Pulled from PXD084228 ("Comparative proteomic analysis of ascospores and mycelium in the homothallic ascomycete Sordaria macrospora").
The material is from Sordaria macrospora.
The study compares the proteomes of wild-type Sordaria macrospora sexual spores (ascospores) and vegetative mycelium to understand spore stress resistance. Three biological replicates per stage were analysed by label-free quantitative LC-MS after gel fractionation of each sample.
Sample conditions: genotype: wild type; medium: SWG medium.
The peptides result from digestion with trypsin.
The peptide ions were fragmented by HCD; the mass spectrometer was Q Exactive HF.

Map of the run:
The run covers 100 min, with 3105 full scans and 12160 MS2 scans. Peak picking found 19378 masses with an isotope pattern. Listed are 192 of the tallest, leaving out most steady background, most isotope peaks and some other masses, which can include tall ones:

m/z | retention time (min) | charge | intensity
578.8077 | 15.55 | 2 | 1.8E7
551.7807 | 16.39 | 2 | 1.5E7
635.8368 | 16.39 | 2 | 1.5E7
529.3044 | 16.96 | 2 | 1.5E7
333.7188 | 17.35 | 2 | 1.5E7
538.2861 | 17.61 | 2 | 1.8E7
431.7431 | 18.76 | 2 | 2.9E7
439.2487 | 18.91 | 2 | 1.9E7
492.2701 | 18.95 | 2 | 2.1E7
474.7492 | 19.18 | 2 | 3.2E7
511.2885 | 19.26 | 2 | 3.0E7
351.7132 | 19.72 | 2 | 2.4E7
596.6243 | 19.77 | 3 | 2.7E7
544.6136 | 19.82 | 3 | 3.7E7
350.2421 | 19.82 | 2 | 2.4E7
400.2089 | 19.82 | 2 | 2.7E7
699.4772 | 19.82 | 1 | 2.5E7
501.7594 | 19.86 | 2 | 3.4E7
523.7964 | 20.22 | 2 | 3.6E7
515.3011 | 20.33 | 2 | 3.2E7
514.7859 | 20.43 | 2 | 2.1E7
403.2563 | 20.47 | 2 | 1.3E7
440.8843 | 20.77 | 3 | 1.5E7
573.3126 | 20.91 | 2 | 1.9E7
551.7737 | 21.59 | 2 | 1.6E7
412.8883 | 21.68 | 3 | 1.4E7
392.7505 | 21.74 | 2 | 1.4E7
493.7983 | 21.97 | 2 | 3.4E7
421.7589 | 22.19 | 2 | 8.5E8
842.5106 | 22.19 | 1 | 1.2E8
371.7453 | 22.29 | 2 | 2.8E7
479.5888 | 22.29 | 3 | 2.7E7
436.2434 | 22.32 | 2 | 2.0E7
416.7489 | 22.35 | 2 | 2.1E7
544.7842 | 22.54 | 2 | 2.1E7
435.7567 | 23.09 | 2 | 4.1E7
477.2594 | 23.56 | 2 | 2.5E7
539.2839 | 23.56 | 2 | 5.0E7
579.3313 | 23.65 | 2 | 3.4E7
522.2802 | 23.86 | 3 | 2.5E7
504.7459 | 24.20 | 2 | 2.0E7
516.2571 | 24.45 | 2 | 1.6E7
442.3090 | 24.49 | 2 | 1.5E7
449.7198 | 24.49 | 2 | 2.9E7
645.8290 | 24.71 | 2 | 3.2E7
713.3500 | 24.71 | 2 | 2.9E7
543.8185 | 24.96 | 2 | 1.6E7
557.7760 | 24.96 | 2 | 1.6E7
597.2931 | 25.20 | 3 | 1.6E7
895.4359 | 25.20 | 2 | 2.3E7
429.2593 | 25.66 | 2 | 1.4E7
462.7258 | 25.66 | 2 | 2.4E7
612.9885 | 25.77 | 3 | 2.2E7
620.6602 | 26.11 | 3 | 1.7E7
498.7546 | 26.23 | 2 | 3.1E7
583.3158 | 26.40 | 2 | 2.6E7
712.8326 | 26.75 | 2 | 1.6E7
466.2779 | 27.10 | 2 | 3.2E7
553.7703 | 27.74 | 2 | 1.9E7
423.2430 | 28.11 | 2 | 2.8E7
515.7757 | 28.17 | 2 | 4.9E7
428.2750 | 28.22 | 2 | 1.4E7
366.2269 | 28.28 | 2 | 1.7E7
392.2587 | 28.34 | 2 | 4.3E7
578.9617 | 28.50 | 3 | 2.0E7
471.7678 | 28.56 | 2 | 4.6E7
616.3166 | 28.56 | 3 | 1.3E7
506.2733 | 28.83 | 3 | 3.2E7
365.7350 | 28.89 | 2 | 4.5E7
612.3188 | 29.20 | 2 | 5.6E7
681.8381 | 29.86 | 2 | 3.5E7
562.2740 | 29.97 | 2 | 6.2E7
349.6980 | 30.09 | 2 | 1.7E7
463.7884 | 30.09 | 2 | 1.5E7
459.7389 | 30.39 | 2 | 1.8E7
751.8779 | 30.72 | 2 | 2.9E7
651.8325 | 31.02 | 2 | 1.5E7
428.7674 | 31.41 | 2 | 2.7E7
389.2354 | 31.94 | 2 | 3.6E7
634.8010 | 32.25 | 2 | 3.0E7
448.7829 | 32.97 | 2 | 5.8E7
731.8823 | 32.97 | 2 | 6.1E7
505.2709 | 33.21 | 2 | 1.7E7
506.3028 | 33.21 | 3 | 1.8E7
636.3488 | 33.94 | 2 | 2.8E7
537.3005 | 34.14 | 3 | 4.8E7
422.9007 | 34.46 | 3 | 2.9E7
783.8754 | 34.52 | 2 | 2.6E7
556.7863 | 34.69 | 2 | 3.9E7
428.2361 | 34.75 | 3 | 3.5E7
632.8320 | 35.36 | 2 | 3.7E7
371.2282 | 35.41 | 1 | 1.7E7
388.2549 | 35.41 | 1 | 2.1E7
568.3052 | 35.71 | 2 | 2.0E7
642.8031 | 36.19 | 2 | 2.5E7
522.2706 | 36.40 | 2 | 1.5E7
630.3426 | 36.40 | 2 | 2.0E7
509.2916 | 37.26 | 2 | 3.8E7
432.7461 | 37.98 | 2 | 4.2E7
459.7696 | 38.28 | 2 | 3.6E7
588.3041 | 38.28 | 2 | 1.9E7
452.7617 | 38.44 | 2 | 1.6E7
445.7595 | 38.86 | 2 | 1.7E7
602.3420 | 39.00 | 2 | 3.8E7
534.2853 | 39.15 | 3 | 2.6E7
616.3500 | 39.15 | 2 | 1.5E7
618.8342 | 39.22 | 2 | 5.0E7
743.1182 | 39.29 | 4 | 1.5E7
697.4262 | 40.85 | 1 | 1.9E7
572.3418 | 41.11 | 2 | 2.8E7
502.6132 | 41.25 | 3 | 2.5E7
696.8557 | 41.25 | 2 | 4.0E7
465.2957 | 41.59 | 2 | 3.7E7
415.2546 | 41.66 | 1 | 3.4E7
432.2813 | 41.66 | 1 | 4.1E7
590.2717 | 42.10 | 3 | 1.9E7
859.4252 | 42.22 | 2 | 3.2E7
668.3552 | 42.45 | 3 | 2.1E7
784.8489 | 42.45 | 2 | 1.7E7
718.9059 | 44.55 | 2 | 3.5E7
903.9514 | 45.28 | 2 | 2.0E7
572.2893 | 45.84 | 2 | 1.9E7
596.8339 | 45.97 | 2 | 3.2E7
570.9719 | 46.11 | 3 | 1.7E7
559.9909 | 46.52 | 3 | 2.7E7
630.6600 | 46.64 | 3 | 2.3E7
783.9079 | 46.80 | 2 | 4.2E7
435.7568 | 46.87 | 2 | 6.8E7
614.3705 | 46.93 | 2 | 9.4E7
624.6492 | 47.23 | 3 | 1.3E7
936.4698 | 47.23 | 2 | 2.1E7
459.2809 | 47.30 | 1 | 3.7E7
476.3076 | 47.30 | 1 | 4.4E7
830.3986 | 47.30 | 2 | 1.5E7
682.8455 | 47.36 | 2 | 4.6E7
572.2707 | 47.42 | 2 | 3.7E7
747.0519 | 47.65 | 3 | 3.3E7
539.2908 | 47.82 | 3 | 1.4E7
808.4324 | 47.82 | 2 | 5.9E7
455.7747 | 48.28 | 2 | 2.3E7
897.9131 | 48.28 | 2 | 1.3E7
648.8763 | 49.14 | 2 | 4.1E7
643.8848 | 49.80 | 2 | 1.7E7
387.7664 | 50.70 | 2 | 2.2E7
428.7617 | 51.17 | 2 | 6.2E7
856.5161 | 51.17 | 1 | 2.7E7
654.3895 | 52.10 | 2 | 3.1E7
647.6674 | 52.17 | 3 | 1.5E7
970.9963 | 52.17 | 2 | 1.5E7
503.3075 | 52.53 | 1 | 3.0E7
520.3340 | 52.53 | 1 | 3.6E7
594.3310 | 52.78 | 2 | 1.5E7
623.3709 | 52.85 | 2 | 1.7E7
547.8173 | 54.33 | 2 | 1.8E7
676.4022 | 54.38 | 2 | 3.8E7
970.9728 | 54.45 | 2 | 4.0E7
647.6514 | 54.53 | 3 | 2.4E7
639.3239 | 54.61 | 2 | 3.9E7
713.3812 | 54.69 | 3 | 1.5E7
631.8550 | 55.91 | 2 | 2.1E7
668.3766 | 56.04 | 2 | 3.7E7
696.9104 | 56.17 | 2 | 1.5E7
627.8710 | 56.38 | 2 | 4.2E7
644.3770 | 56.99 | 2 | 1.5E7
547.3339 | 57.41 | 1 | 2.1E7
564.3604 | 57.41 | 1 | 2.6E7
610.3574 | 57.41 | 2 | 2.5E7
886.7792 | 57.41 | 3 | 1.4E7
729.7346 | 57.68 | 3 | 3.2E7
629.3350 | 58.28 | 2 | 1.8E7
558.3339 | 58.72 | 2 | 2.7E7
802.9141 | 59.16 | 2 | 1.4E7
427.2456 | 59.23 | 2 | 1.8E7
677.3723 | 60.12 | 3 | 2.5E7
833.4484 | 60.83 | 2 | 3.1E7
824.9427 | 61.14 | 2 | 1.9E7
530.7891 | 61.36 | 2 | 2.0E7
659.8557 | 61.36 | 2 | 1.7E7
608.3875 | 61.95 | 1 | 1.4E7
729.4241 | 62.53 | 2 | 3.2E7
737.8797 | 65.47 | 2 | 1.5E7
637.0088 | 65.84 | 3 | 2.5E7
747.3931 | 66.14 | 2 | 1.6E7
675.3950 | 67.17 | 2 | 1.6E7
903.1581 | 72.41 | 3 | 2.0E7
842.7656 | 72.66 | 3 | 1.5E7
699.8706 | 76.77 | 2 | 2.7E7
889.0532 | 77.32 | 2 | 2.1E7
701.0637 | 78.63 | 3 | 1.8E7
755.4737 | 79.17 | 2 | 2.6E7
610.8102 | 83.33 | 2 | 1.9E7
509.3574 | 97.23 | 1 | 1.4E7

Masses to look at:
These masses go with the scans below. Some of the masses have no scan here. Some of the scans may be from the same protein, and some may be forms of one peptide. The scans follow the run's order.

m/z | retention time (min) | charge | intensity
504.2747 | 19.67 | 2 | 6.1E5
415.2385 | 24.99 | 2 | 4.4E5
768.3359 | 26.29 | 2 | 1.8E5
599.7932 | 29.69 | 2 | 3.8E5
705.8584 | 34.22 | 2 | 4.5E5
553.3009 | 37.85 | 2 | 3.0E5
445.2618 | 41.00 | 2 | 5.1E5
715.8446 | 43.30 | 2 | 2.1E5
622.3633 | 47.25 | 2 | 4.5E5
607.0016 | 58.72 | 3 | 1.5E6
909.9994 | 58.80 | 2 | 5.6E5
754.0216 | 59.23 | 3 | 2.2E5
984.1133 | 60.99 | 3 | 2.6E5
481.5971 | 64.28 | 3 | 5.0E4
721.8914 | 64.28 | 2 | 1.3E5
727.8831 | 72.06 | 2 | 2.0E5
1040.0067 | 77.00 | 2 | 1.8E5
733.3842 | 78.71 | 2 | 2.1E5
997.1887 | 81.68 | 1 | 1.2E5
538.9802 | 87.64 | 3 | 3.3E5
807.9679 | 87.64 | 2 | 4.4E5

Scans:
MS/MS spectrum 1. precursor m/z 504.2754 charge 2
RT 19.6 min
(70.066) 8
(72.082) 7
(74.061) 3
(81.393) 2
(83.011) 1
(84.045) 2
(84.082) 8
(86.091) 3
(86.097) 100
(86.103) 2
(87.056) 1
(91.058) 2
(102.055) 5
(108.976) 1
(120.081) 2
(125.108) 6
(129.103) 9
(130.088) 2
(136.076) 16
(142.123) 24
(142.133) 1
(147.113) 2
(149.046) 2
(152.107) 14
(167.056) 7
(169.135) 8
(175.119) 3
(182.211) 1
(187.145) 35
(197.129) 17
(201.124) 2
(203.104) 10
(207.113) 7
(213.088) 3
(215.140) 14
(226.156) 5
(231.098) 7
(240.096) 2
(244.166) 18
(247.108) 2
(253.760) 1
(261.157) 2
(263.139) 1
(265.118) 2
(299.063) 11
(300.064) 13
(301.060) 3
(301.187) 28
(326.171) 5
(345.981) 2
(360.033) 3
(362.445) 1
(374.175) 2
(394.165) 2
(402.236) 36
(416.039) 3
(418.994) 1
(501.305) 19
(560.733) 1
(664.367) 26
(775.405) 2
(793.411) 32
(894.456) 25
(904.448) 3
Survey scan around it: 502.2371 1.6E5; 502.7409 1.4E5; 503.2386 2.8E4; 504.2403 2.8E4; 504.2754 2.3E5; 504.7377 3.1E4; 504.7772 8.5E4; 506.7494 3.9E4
Assignments:
70.066 imm. P
72.082 imm. V
74.061 imm. T
84.045 imm. E-H2O
84.082 imm. K-NH3
86.097 imm. L/I
102.055 imm. E
129.103 y(1)-H2O
130.088 y(1)-NH3
136.076 imm. Y
147.113 y(1)
187.145 a(2)
197.129 b(2)-H2O
201.124 internal-VT
203.104 internal-TE-CO
213.088 internal-TE-H2O
215.140 b(2)
226.156 y(2)-H2O
231.098 internal-TE
244.166 y(2)
263.139 internal-YV
301.187 y(3)
326.171 b(3)-H2O
394.165 internal-TEY
402.236 y(4)
501.305 y(5)
664.367 y(6)
775.405 y(7)-H2O
793.411 y(7)
894.456 y(8)
First choice: LTEYVTGPK
Conf.: almost certain, 99%
From: CENP-V/GFA domain-containing protein (SMACR_01804, A0A8S9A3H4)

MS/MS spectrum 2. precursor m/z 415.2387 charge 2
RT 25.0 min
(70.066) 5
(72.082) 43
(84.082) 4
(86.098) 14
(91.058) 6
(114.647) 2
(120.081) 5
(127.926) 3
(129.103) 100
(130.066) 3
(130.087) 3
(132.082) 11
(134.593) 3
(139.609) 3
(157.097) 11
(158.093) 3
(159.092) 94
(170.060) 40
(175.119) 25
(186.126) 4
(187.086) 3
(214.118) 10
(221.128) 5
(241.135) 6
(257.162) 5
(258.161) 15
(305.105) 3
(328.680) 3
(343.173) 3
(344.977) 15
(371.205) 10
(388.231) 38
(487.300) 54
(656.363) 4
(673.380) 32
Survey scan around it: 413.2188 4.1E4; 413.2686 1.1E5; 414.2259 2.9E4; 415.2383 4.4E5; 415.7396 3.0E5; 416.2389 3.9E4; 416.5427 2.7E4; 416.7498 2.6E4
Assignments:
72.082 imm. V
129.103 a(2)
157.097 b(2)
158.093 y(1)-NH3
159.092 imm. W
175.119 y(1)
186.126 internal-VN-CO
214.118 internal-VN
257.162 y(2)-NH3
328.680 y(5)-NH3^2+
371.205 y(3)-NH3
388.231 y(3)
487.300 y(4)
673.380 y(5)
First choice: GVWVNVR
Conf.: highly likely, 90%
From: CENP-V/GFA domain-containing protein (SMACR_01804, A0A8S9A3H4)

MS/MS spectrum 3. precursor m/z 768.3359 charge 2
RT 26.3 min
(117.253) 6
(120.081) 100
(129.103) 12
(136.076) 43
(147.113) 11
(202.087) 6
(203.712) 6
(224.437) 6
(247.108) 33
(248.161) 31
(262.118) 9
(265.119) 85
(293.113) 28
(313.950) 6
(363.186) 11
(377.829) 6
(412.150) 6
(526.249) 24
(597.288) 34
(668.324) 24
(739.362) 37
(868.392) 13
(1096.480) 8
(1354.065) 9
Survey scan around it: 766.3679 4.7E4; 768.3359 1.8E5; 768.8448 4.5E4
Assignments:
120.081 imm. F
129.103 y(1)-H2O
136.076 imm. Y
147.113 y(1)
248.161 y(2)
262.118 internal-FN
265.119 a(2)
293.113 b(2)
363.186 y(3)
526.249 y(4)
597.288 y(5)
668.324 y(6)
739.362 y(7)
1096.480 y(10)
First choice: EYFNNEAAAYDTK
Conf.: almost certain, 99%
From: S-adenosyl-L-methionine-dependent methyltransferase (SMACR_06796, A0A8S8ZM04)

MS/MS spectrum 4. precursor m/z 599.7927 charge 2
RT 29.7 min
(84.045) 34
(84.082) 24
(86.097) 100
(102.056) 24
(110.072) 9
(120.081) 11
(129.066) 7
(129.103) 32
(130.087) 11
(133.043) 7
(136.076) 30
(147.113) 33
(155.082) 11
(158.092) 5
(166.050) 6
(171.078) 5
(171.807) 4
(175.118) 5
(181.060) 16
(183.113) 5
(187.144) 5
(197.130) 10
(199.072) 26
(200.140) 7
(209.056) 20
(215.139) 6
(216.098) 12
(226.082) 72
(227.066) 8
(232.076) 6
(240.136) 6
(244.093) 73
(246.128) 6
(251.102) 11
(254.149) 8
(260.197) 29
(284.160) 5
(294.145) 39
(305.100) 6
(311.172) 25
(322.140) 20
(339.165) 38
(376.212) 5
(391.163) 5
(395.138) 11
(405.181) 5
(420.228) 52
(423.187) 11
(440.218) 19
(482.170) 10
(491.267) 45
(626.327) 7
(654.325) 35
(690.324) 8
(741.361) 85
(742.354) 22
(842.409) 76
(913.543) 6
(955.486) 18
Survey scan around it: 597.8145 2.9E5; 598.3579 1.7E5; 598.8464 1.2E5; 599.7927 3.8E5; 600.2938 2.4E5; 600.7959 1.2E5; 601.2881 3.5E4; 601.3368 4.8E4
Assignments:
84.045 imm. E-H2O
84.082 imm. K-NH3
86.097 imm. L/I
102.056 a(1)
129.103 y(1)-H2O
130.087 y(1)-NH3
133.043 imm. C(cam)
136.076 imm. Y
147.113 y(1)
187.144 internal-LT-CO
197.130 internal-LT-H2O
215.139 internal-LT
216.098 a(2)
226.082 b(2)-H2O
227.066 b(2)-NH3
232.076 internal-AC(cam)
244.093 b(2)
251.102 internal-SY
260.197 y(2)
322.140 internal-SYA
339.165 b(3)-H2O
395.138 internal-YAC(cam)
420.228 y(3)
423.187 internal-TSYA
440.218 b(4)-H2O
482.170 internal-SYAC(cam)
491.267 y(4)
654.325 y(5)
741.361 y(6)
842.409 y(7)
955.486 y(8)
First choice: ENLTSYAC(cam)LK
Conf.: almost certain, 99%
From: CENP-V/GFA domain-containing protein (SMACR_01804, A0A8S9A3H4)

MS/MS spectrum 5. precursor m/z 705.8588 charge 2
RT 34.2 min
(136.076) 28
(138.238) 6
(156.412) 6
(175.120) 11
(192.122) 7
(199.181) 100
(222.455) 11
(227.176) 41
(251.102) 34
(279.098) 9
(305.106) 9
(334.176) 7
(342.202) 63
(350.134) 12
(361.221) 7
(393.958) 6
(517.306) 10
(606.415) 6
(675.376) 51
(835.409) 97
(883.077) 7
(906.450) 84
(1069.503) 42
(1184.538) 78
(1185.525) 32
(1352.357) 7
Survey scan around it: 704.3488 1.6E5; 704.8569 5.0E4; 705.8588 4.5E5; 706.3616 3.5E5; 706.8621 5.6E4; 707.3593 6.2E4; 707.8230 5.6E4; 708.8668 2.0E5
Assignments:
136.076 imm. Y
175.120 y(1)
199.181 a(2)
227.176 b(2)
251.102 internal-DY-CO
279.098 internal-DY
342.202 b(3)
350.134 internal-DYA
361.221 y(3)
517.306 y(5)
675.376 y(7)
835.409 y(8)
906.450 y(9)
1069.503 y(10)
1184.538 y(11)
First choice: LLDYAC(cam)GTGVVSR
Conf.: almost certain, 99%
From: S-adenosyl-L-methionine-dependent methyltransferase (SMACR_06796, A0A8S8ZM04)

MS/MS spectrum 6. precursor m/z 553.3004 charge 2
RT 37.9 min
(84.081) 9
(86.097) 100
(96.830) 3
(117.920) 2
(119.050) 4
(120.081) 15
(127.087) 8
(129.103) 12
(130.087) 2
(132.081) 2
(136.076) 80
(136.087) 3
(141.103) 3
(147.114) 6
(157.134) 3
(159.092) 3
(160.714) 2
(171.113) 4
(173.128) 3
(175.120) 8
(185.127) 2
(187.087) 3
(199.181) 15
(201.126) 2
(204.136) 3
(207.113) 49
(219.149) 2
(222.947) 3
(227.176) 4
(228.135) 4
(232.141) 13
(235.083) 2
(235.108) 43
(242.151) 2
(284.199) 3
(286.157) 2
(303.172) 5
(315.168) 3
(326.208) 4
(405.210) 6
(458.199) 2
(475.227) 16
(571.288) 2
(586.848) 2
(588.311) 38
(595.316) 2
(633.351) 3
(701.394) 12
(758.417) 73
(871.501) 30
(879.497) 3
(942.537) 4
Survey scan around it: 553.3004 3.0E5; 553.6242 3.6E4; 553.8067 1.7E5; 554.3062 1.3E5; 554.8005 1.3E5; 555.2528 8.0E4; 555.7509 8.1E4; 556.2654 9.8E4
Assignments:
86.097 imm. L/I
136.076 imm. Y
157.134 internal-AI-CO
171.113 internal-IG
175.120 y(1)
185.127 internal-AI
199.181 internal-IL-CO
207.113 a(2)
227.176 internal-IL
228.135 internal-LN
232.141 y(2)
235.108 b(2)
242.151 internal-AIG
284.199 internal-IGI
405.210 b(4)
458.199 y(4)-NH3
475.227 y(4)
571.288 y(5)-NH3
588.311 y(5)
701.394 y(6)
758.417 y(7)
871.501 y(8)
942.537 y(9)
First choice: YAIGILNEGR
Conf.: highly likely, 90%
From: short-chain 2-methylacyl-CoA dehydrogenase (SMACR_04665, A0A8S8ZVA9)

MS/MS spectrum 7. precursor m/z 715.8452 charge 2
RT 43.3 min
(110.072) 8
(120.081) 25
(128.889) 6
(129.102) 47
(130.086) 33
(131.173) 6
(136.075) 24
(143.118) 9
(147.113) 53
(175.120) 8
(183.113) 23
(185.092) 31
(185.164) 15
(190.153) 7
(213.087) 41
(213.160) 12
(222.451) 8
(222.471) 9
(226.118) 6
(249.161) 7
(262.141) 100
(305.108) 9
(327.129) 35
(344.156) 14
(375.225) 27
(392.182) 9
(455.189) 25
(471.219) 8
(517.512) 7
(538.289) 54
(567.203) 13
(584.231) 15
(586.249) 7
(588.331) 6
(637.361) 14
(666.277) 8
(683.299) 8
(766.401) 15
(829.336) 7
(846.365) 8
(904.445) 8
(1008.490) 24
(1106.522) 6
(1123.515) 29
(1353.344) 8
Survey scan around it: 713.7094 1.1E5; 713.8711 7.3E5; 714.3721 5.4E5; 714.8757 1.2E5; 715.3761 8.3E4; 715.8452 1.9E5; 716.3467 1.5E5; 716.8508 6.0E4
Assignments:
129.102 y(1)-H2O
130.086 y(1)-NH3
136.075 imm. Y
147.113 y(1)
183.113 a(2)
185.092 internal-PD-CO
213.087 internal-PD
262.141 y(2)
327.129 internal-PDN
375.225 y(3)
392.182 internal-EVY
455.189 internal-PDNQ
471.219 internal-NQEV
538.289 y(4)
584.231 internal-PDNQE
637.361 y(5)
683.299 internal-PDNQEV
766.401 y(6)
First choice: (pyro)-QVPDNQEVYIDK
Conf.: almost certain, 99%
From: Ran guanine nucleotide release factor (SMACR_05916, A0A8S8ZTW3)

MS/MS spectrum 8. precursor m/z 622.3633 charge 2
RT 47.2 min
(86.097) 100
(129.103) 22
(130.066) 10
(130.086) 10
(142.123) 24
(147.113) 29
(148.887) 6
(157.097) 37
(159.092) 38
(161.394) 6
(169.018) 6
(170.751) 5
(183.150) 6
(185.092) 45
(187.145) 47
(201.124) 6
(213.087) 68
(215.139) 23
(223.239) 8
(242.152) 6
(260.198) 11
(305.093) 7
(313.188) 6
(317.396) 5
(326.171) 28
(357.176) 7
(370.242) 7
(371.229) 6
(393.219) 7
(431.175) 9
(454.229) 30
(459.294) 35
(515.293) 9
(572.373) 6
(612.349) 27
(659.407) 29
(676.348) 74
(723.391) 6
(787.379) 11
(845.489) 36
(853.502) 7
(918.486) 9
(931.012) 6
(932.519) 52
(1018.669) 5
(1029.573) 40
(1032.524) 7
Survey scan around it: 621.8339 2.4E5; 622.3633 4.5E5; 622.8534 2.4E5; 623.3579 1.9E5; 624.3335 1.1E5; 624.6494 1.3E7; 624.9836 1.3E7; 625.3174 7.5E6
Assignments:
86.097 imm. L/I
129.103 y(1)-H2O
130.086 y(1)-NH3
147.113 y(1)
157.097 internal-PS-CO
159.092 imm. W
185.092 internal-PS
187.145 a(2)
201.124 internal-SI
215.139 b(2)
242.152 internal-QL
260.198 y(2)
313.188 internal-IAQ
370.242 y(3)-H2O
371.229 y(3)-NH3
459.294 y(4)
515.293 y(9)^2+
572.373 y(5)
659.407 y(6)
845.489 y(7)
932.519 y(8)
1029.573 y(9)
First choice: ITPSWSIAQLK
Conf.: highly likely, 90%
From: CAP-Gly domain-containing protein (SMACR_02414, A0A8S8ZE01)
Probably co-isolated: IPDLQPWM(ox)VK (2+), giving b(3) 326.171, y(3) 393.219, y(5) 676.348, y(8) 1032.524

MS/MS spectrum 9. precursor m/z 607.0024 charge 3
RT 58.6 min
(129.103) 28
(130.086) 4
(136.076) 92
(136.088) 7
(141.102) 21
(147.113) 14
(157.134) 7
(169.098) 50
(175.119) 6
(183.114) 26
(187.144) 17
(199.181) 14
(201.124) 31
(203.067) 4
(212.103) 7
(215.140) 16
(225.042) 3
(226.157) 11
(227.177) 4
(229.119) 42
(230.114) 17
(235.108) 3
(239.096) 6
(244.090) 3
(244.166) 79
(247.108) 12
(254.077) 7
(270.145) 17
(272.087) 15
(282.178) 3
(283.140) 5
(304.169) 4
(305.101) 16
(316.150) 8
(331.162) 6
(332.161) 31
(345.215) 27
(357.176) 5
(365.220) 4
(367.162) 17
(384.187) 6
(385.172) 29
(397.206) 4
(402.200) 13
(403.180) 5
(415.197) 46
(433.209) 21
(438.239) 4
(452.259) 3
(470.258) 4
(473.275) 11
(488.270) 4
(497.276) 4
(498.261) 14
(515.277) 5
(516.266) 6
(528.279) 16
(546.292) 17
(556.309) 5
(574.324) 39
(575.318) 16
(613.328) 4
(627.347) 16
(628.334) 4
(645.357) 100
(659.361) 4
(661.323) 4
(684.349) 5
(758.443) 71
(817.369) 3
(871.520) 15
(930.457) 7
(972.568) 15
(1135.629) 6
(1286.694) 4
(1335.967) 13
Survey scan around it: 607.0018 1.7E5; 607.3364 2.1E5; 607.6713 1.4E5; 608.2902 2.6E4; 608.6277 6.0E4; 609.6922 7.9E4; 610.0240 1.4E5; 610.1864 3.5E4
Assignments:
129.103 y(1)-H2O
130.086 y(1)-NH3
136.076 imm. Y
141.102 internal-PA-CO
147.113 y(1)
169.098 internal-PA
187.144 internal-TL-CO
199.181 internal-LI-CO
201.124 a(2)
203.067 internal-DS
212.103 internal-TQ-H2O
215.140 internal-TL
226.157 y(2)-H2O
227.177 internal-LI
229.119 b(2)
230.114 internal-TQ
235.108 internal-AY
244.166 y(2)
316.150 b(3)
331.162 internal-TQT
332.161 internal-PAY
345.215 y(3)
385.172 b(4)-H2O
402.200 internal-ATQT
403.180 b(4)
433.209 internal-PAYT
473.275 y(4)
488.270 a(5)
498.261 b(5)-H2O
516.266 b(5)
546.292 internal-PAYTL
556.309 y(5)-H2O
574.324 y(5)
613.328 b(6)
627.347 y(6)-H2O
628.334 y(6)-NH3
645.357 y(6)
684.349 b(7)
758.443 y(7)
871.520 y(8)
930.457 b(9)-H2O
972.568 y(9)
1135.629 y(10)
1286.694 y(12)-NH3
First choice: LDSSIPAYTLIATQTPK
Conf.: almost certain, 99%
From: Ran guanine nucleotide release factor (SMACR_05916, A0A8S8ZTW3)

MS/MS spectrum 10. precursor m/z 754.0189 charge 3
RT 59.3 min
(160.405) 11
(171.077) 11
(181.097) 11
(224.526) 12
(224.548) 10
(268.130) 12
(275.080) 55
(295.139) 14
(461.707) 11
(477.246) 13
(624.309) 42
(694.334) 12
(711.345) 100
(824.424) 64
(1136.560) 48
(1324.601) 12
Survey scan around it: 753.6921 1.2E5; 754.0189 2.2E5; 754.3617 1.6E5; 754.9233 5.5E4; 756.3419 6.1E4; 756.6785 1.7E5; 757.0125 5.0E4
Assignments:
275.080 b(3)
477.246 y(5)
624.309 y(6)
711.345 y(7)
824.424 y(8)
1136.560 y(11)
First choice: GGC(cam)IWTYPTSPSQISFSAGSR at M+1
Conf.: highly likely, 85%
Other candidates: GGC(cam)IWTYPTSPSQ(deam)ISFSAGSR - less likely, 5%
A deamidated peptide is hard to tell from a heavier isotope of the unmodified one.
From: CENP-V/GFA domain-containing protein (SMACR_01804, A0A8S9A3H4)

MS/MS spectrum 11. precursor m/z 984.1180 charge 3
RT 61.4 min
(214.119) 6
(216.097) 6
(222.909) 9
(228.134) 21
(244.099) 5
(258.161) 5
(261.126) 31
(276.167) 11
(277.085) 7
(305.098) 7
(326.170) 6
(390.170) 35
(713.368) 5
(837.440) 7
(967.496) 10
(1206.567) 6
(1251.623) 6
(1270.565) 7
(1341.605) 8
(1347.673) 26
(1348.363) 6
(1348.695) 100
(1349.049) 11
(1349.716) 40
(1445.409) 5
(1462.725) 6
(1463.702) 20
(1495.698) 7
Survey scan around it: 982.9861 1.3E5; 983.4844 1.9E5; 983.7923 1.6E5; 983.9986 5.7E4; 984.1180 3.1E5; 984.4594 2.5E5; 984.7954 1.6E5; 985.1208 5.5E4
Assignments: none
First choice: none found

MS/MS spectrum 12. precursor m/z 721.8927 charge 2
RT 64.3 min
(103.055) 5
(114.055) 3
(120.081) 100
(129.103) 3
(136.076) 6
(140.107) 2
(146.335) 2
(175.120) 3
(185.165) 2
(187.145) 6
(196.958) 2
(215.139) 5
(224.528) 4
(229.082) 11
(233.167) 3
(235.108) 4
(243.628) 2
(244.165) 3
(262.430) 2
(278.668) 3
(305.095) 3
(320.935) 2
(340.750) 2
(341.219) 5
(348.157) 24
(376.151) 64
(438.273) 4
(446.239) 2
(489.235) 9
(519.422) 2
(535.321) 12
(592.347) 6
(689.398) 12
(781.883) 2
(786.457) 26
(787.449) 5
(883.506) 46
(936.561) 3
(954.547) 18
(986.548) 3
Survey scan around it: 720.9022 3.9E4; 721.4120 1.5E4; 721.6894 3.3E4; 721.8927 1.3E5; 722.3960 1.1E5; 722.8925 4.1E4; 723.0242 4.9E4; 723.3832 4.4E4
Assignments:
114.055 b(1)
120.081 imm. F
129.103 y(1)-H2O
229.082 b(2)
244.165 y(2)
341.219 y(3)
348.157 a(3)
376.151 b(3)
438.273 y(4)
446.239 internal-PPPGP
489.235 b(4)
535.321 y(5)
592.347 y(6)
689.398 y(7)
786.457 y(8)
883.506 y(9)
954.547 y(10)
First choice: (ac)-ADFIAPPPGPPPPK
Conf.: almost certain, 99%
From: WW domain-containing protein (SMACR_02378, A0A8S8ZMV2)

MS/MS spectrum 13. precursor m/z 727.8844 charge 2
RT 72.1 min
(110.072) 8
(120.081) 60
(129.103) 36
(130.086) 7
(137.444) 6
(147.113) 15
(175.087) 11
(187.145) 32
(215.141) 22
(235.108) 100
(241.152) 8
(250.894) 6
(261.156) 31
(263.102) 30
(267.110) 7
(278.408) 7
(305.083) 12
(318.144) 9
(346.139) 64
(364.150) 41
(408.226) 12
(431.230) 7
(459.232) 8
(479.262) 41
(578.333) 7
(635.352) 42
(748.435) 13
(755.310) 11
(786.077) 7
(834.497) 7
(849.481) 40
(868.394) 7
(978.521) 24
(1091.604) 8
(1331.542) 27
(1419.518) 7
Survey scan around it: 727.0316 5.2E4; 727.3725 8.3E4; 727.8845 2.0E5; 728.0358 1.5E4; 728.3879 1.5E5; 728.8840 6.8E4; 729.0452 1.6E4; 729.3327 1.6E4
Assignments:
120.081 imm. F
129.103 y(1)-H2O
130.086 y(1)-NH3
147.113 y(1)
187.145 internal-TL-CO
215.141 internal-TL
235.108 a(2)
261.156 y(2)
263.102 b(2)
346.139 b(3)-H2O
364.150 b(3)
408.226 y(3)
479.262 y(4)
578.333 y(5)
635.352 y(6)
748.435 y(7)
849.481 y(8)
978.521 y(9)
1091.604 y(10)
First choice: DFTLETIGVAFNK
Conf.: almost certain, 99%
From: S-adenosyl-L-methionine-dependent methyltransferase (SMACR_06796, A0A8S8ZM04)

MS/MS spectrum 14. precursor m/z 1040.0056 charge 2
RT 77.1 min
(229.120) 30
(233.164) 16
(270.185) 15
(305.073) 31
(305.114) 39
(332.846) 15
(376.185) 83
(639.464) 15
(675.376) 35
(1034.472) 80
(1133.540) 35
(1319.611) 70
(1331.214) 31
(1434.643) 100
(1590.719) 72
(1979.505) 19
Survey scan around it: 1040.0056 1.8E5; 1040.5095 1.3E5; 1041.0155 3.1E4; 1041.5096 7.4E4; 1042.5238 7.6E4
Assignments:
229.120 b(2)
376.185 b(3)
675.376 y(7)
1034.472 y(10)
1133.540 y(11)
1319.611 y(12)
1434.643 y(13)
1590.719 y(15)
First choice: LDFIGVDWVDEDTGVGSVR
Conf.: highly likely, 90%
From: S-adenosyl-L-methionine-dependent methyltransferase (SMACR_06796, A0A8S8ZM04)

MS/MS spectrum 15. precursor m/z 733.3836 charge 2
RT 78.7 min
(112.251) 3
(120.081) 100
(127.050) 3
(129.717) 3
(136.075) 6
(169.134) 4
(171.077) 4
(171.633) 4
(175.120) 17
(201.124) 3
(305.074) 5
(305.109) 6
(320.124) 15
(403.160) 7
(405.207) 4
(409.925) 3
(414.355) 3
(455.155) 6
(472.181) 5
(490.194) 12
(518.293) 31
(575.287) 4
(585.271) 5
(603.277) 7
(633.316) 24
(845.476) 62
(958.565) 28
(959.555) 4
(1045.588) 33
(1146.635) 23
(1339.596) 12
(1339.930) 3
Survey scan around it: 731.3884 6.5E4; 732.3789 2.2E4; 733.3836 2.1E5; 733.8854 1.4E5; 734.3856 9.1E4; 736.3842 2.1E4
Assignments:
120.081 imm. F
175.120 y(1)
201.124 internal-SI
320.124 b(3)
403.160 b(4)-H2O
405.207 y(3)
490.194 b(5)-H2O
518.293 y(4)
603.277 b(6)-H2O
633.316 y(5)
845.476 y(7)
958.565 y(8)
1045.588 y(9)
1146.635 y(10)
First choice: DGFTSIIVDITER
Conf.: almost certain, 99%
From: Ran guanine nucleotide release factor (SMACR_05916, A0A8S8ZTW3)

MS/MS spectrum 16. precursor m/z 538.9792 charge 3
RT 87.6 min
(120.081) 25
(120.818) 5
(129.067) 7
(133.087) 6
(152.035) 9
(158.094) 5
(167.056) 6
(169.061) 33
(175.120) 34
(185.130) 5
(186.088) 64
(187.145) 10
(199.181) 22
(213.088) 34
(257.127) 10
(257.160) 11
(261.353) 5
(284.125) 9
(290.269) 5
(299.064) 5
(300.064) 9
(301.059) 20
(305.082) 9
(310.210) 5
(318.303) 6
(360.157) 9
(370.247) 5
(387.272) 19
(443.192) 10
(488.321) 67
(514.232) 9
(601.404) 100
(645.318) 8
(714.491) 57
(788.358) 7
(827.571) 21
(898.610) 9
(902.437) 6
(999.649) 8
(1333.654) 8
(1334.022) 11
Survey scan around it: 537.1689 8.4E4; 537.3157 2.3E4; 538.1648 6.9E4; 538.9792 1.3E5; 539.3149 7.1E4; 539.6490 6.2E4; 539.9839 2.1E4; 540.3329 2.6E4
Assignments:
120.081 imm. F
158.094 a(2)
169.061 b(2)-NH3
175.120 y(1)
185.130 internal-AL
186.088 b(2)
213.088 internal-PD
257.127 b(3)
257.160 y(2)-NH3
284.125 internal-APD
360.157 internal-PDF
370.247 y(3)-NH3
387.272 y(3)
488.321 y(4)
601.404 y(5)
714.491 y(6)
788.358 b(8)
827.571 y(7)
898.610 y(8)
999.649 y(9)
First choice: GQAPDFTALILTLVR
Conf.: almost certain, 99%
From: Ran guanine nucleotide release factor (SMACR_05916, A0A8S8ZTW3)

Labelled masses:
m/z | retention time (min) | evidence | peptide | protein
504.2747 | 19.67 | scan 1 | LTEYVTGPK | CENP-V/GFA domain-containing protein (A0A8S9A3H4)
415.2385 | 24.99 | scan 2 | GVWVNVR | CENP-V/GFA domain-containing protein (A0A8S9A3H4)
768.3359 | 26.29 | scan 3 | EYFNNEAAAYDTK | S-adenosyl-L-methionine-dependent methyltransferase (A0A8S8ZM04)
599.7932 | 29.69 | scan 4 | ENLTSYAC(cam)LK | CENP-V/GFA domain-containing protein (A0A8S9A3H4)
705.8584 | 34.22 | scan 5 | LLDYAC(cam)GTGVVSR | S-adenosyl-L-methionine-dependent methyltransferase (A0A8S8ZM04)
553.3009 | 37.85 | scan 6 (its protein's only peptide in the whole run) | YAIGILNEGR | short-chain 2-methylacyl-CoA dehydrogenase (A0A8S8ZVA9) (rests on one peptide)
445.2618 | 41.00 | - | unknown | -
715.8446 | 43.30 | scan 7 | (pyro)-QVPDNQEVYIDK | Ran guanine nucleotide release factor (A0A8S8ZTW3)
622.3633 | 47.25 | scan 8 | ITPSWSIAQLK | CAP-Gly domain-containing protein (A0A8S8ZE01)
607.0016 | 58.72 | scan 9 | LDSSIPAYTLIATQTPK | Ran guanine nucleotide release factor (A0A8S8ZTW3)
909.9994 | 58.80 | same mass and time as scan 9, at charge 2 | LDSSIPAYTLIATQTPK | Ran guanine nucleotide release factor (A0A8S8ZTW3)
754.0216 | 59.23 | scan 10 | GGC(cam)IWTYPTSPSQISFSAGSR at M+1 | CENP-V/GFA domain-containing protein (A0A8S9A3H4)
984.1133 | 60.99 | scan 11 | unknown | -
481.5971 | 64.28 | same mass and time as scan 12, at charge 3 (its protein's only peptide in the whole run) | (ac)-ADFIAPPPGPPPPK | WW domain-containing protein (A0A8S8ZMV2) (rests on one peptide)
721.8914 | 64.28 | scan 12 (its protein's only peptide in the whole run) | (ac)-ADFIAPPPGPPPPK | WW domain-containing protein (A0A8S8ZMV2) (rests on one peptide)
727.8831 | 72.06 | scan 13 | DFTLETIGVAFNK | S-adenosyl-L-methionine-dependent methyltransferase (A0A8S8ZM04)
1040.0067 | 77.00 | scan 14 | LDFIGVDWVDEDTGVGSVR | S-adenosyl-L-methionine-dependent methyltransferase (A0A8S8ZM04)
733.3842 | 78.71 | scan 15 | DGFTSIIVDITER | Ran guanine nucleotide release factor (A0A8S8ZTW3)
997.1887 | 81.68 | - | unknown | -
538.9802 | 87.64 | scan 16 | GQAPDFTALILTLVR | Ran guanine nucleotide release factor (A0A8S8ZTW3)
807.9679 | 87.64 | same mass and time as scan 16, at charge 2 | GQAPDFTALILTLVR | Ran guanine nucleotide release factor (A0A8S8ZTW3)

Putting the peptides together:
- Scans 1, 2, 4 and 10: 4 peptides of CENP-V/GFA domain-containing protein (SMACR_01804, A0A8S9A3H4). These scans cover residues 77-85, 113-119 and 201-231 of its 320 residues.
- Scans 3, 5, 13 and 14: 4 peptides of S-adenosyl-L-methionine-dependent methyltransferase (SMACR_06796, A0A8S8ZM04). These scans cover residues 8-20, 36-67 and 205-217 of its 238 residues.
- Scans 7, 9, 15 and 16: 4 peptides of Ran guanine nucleotide release factor (SMACR_05916, A0A8S8ZTW3). These scans cover residues 30-54, 98-114 and 124-138 of its 200 residues.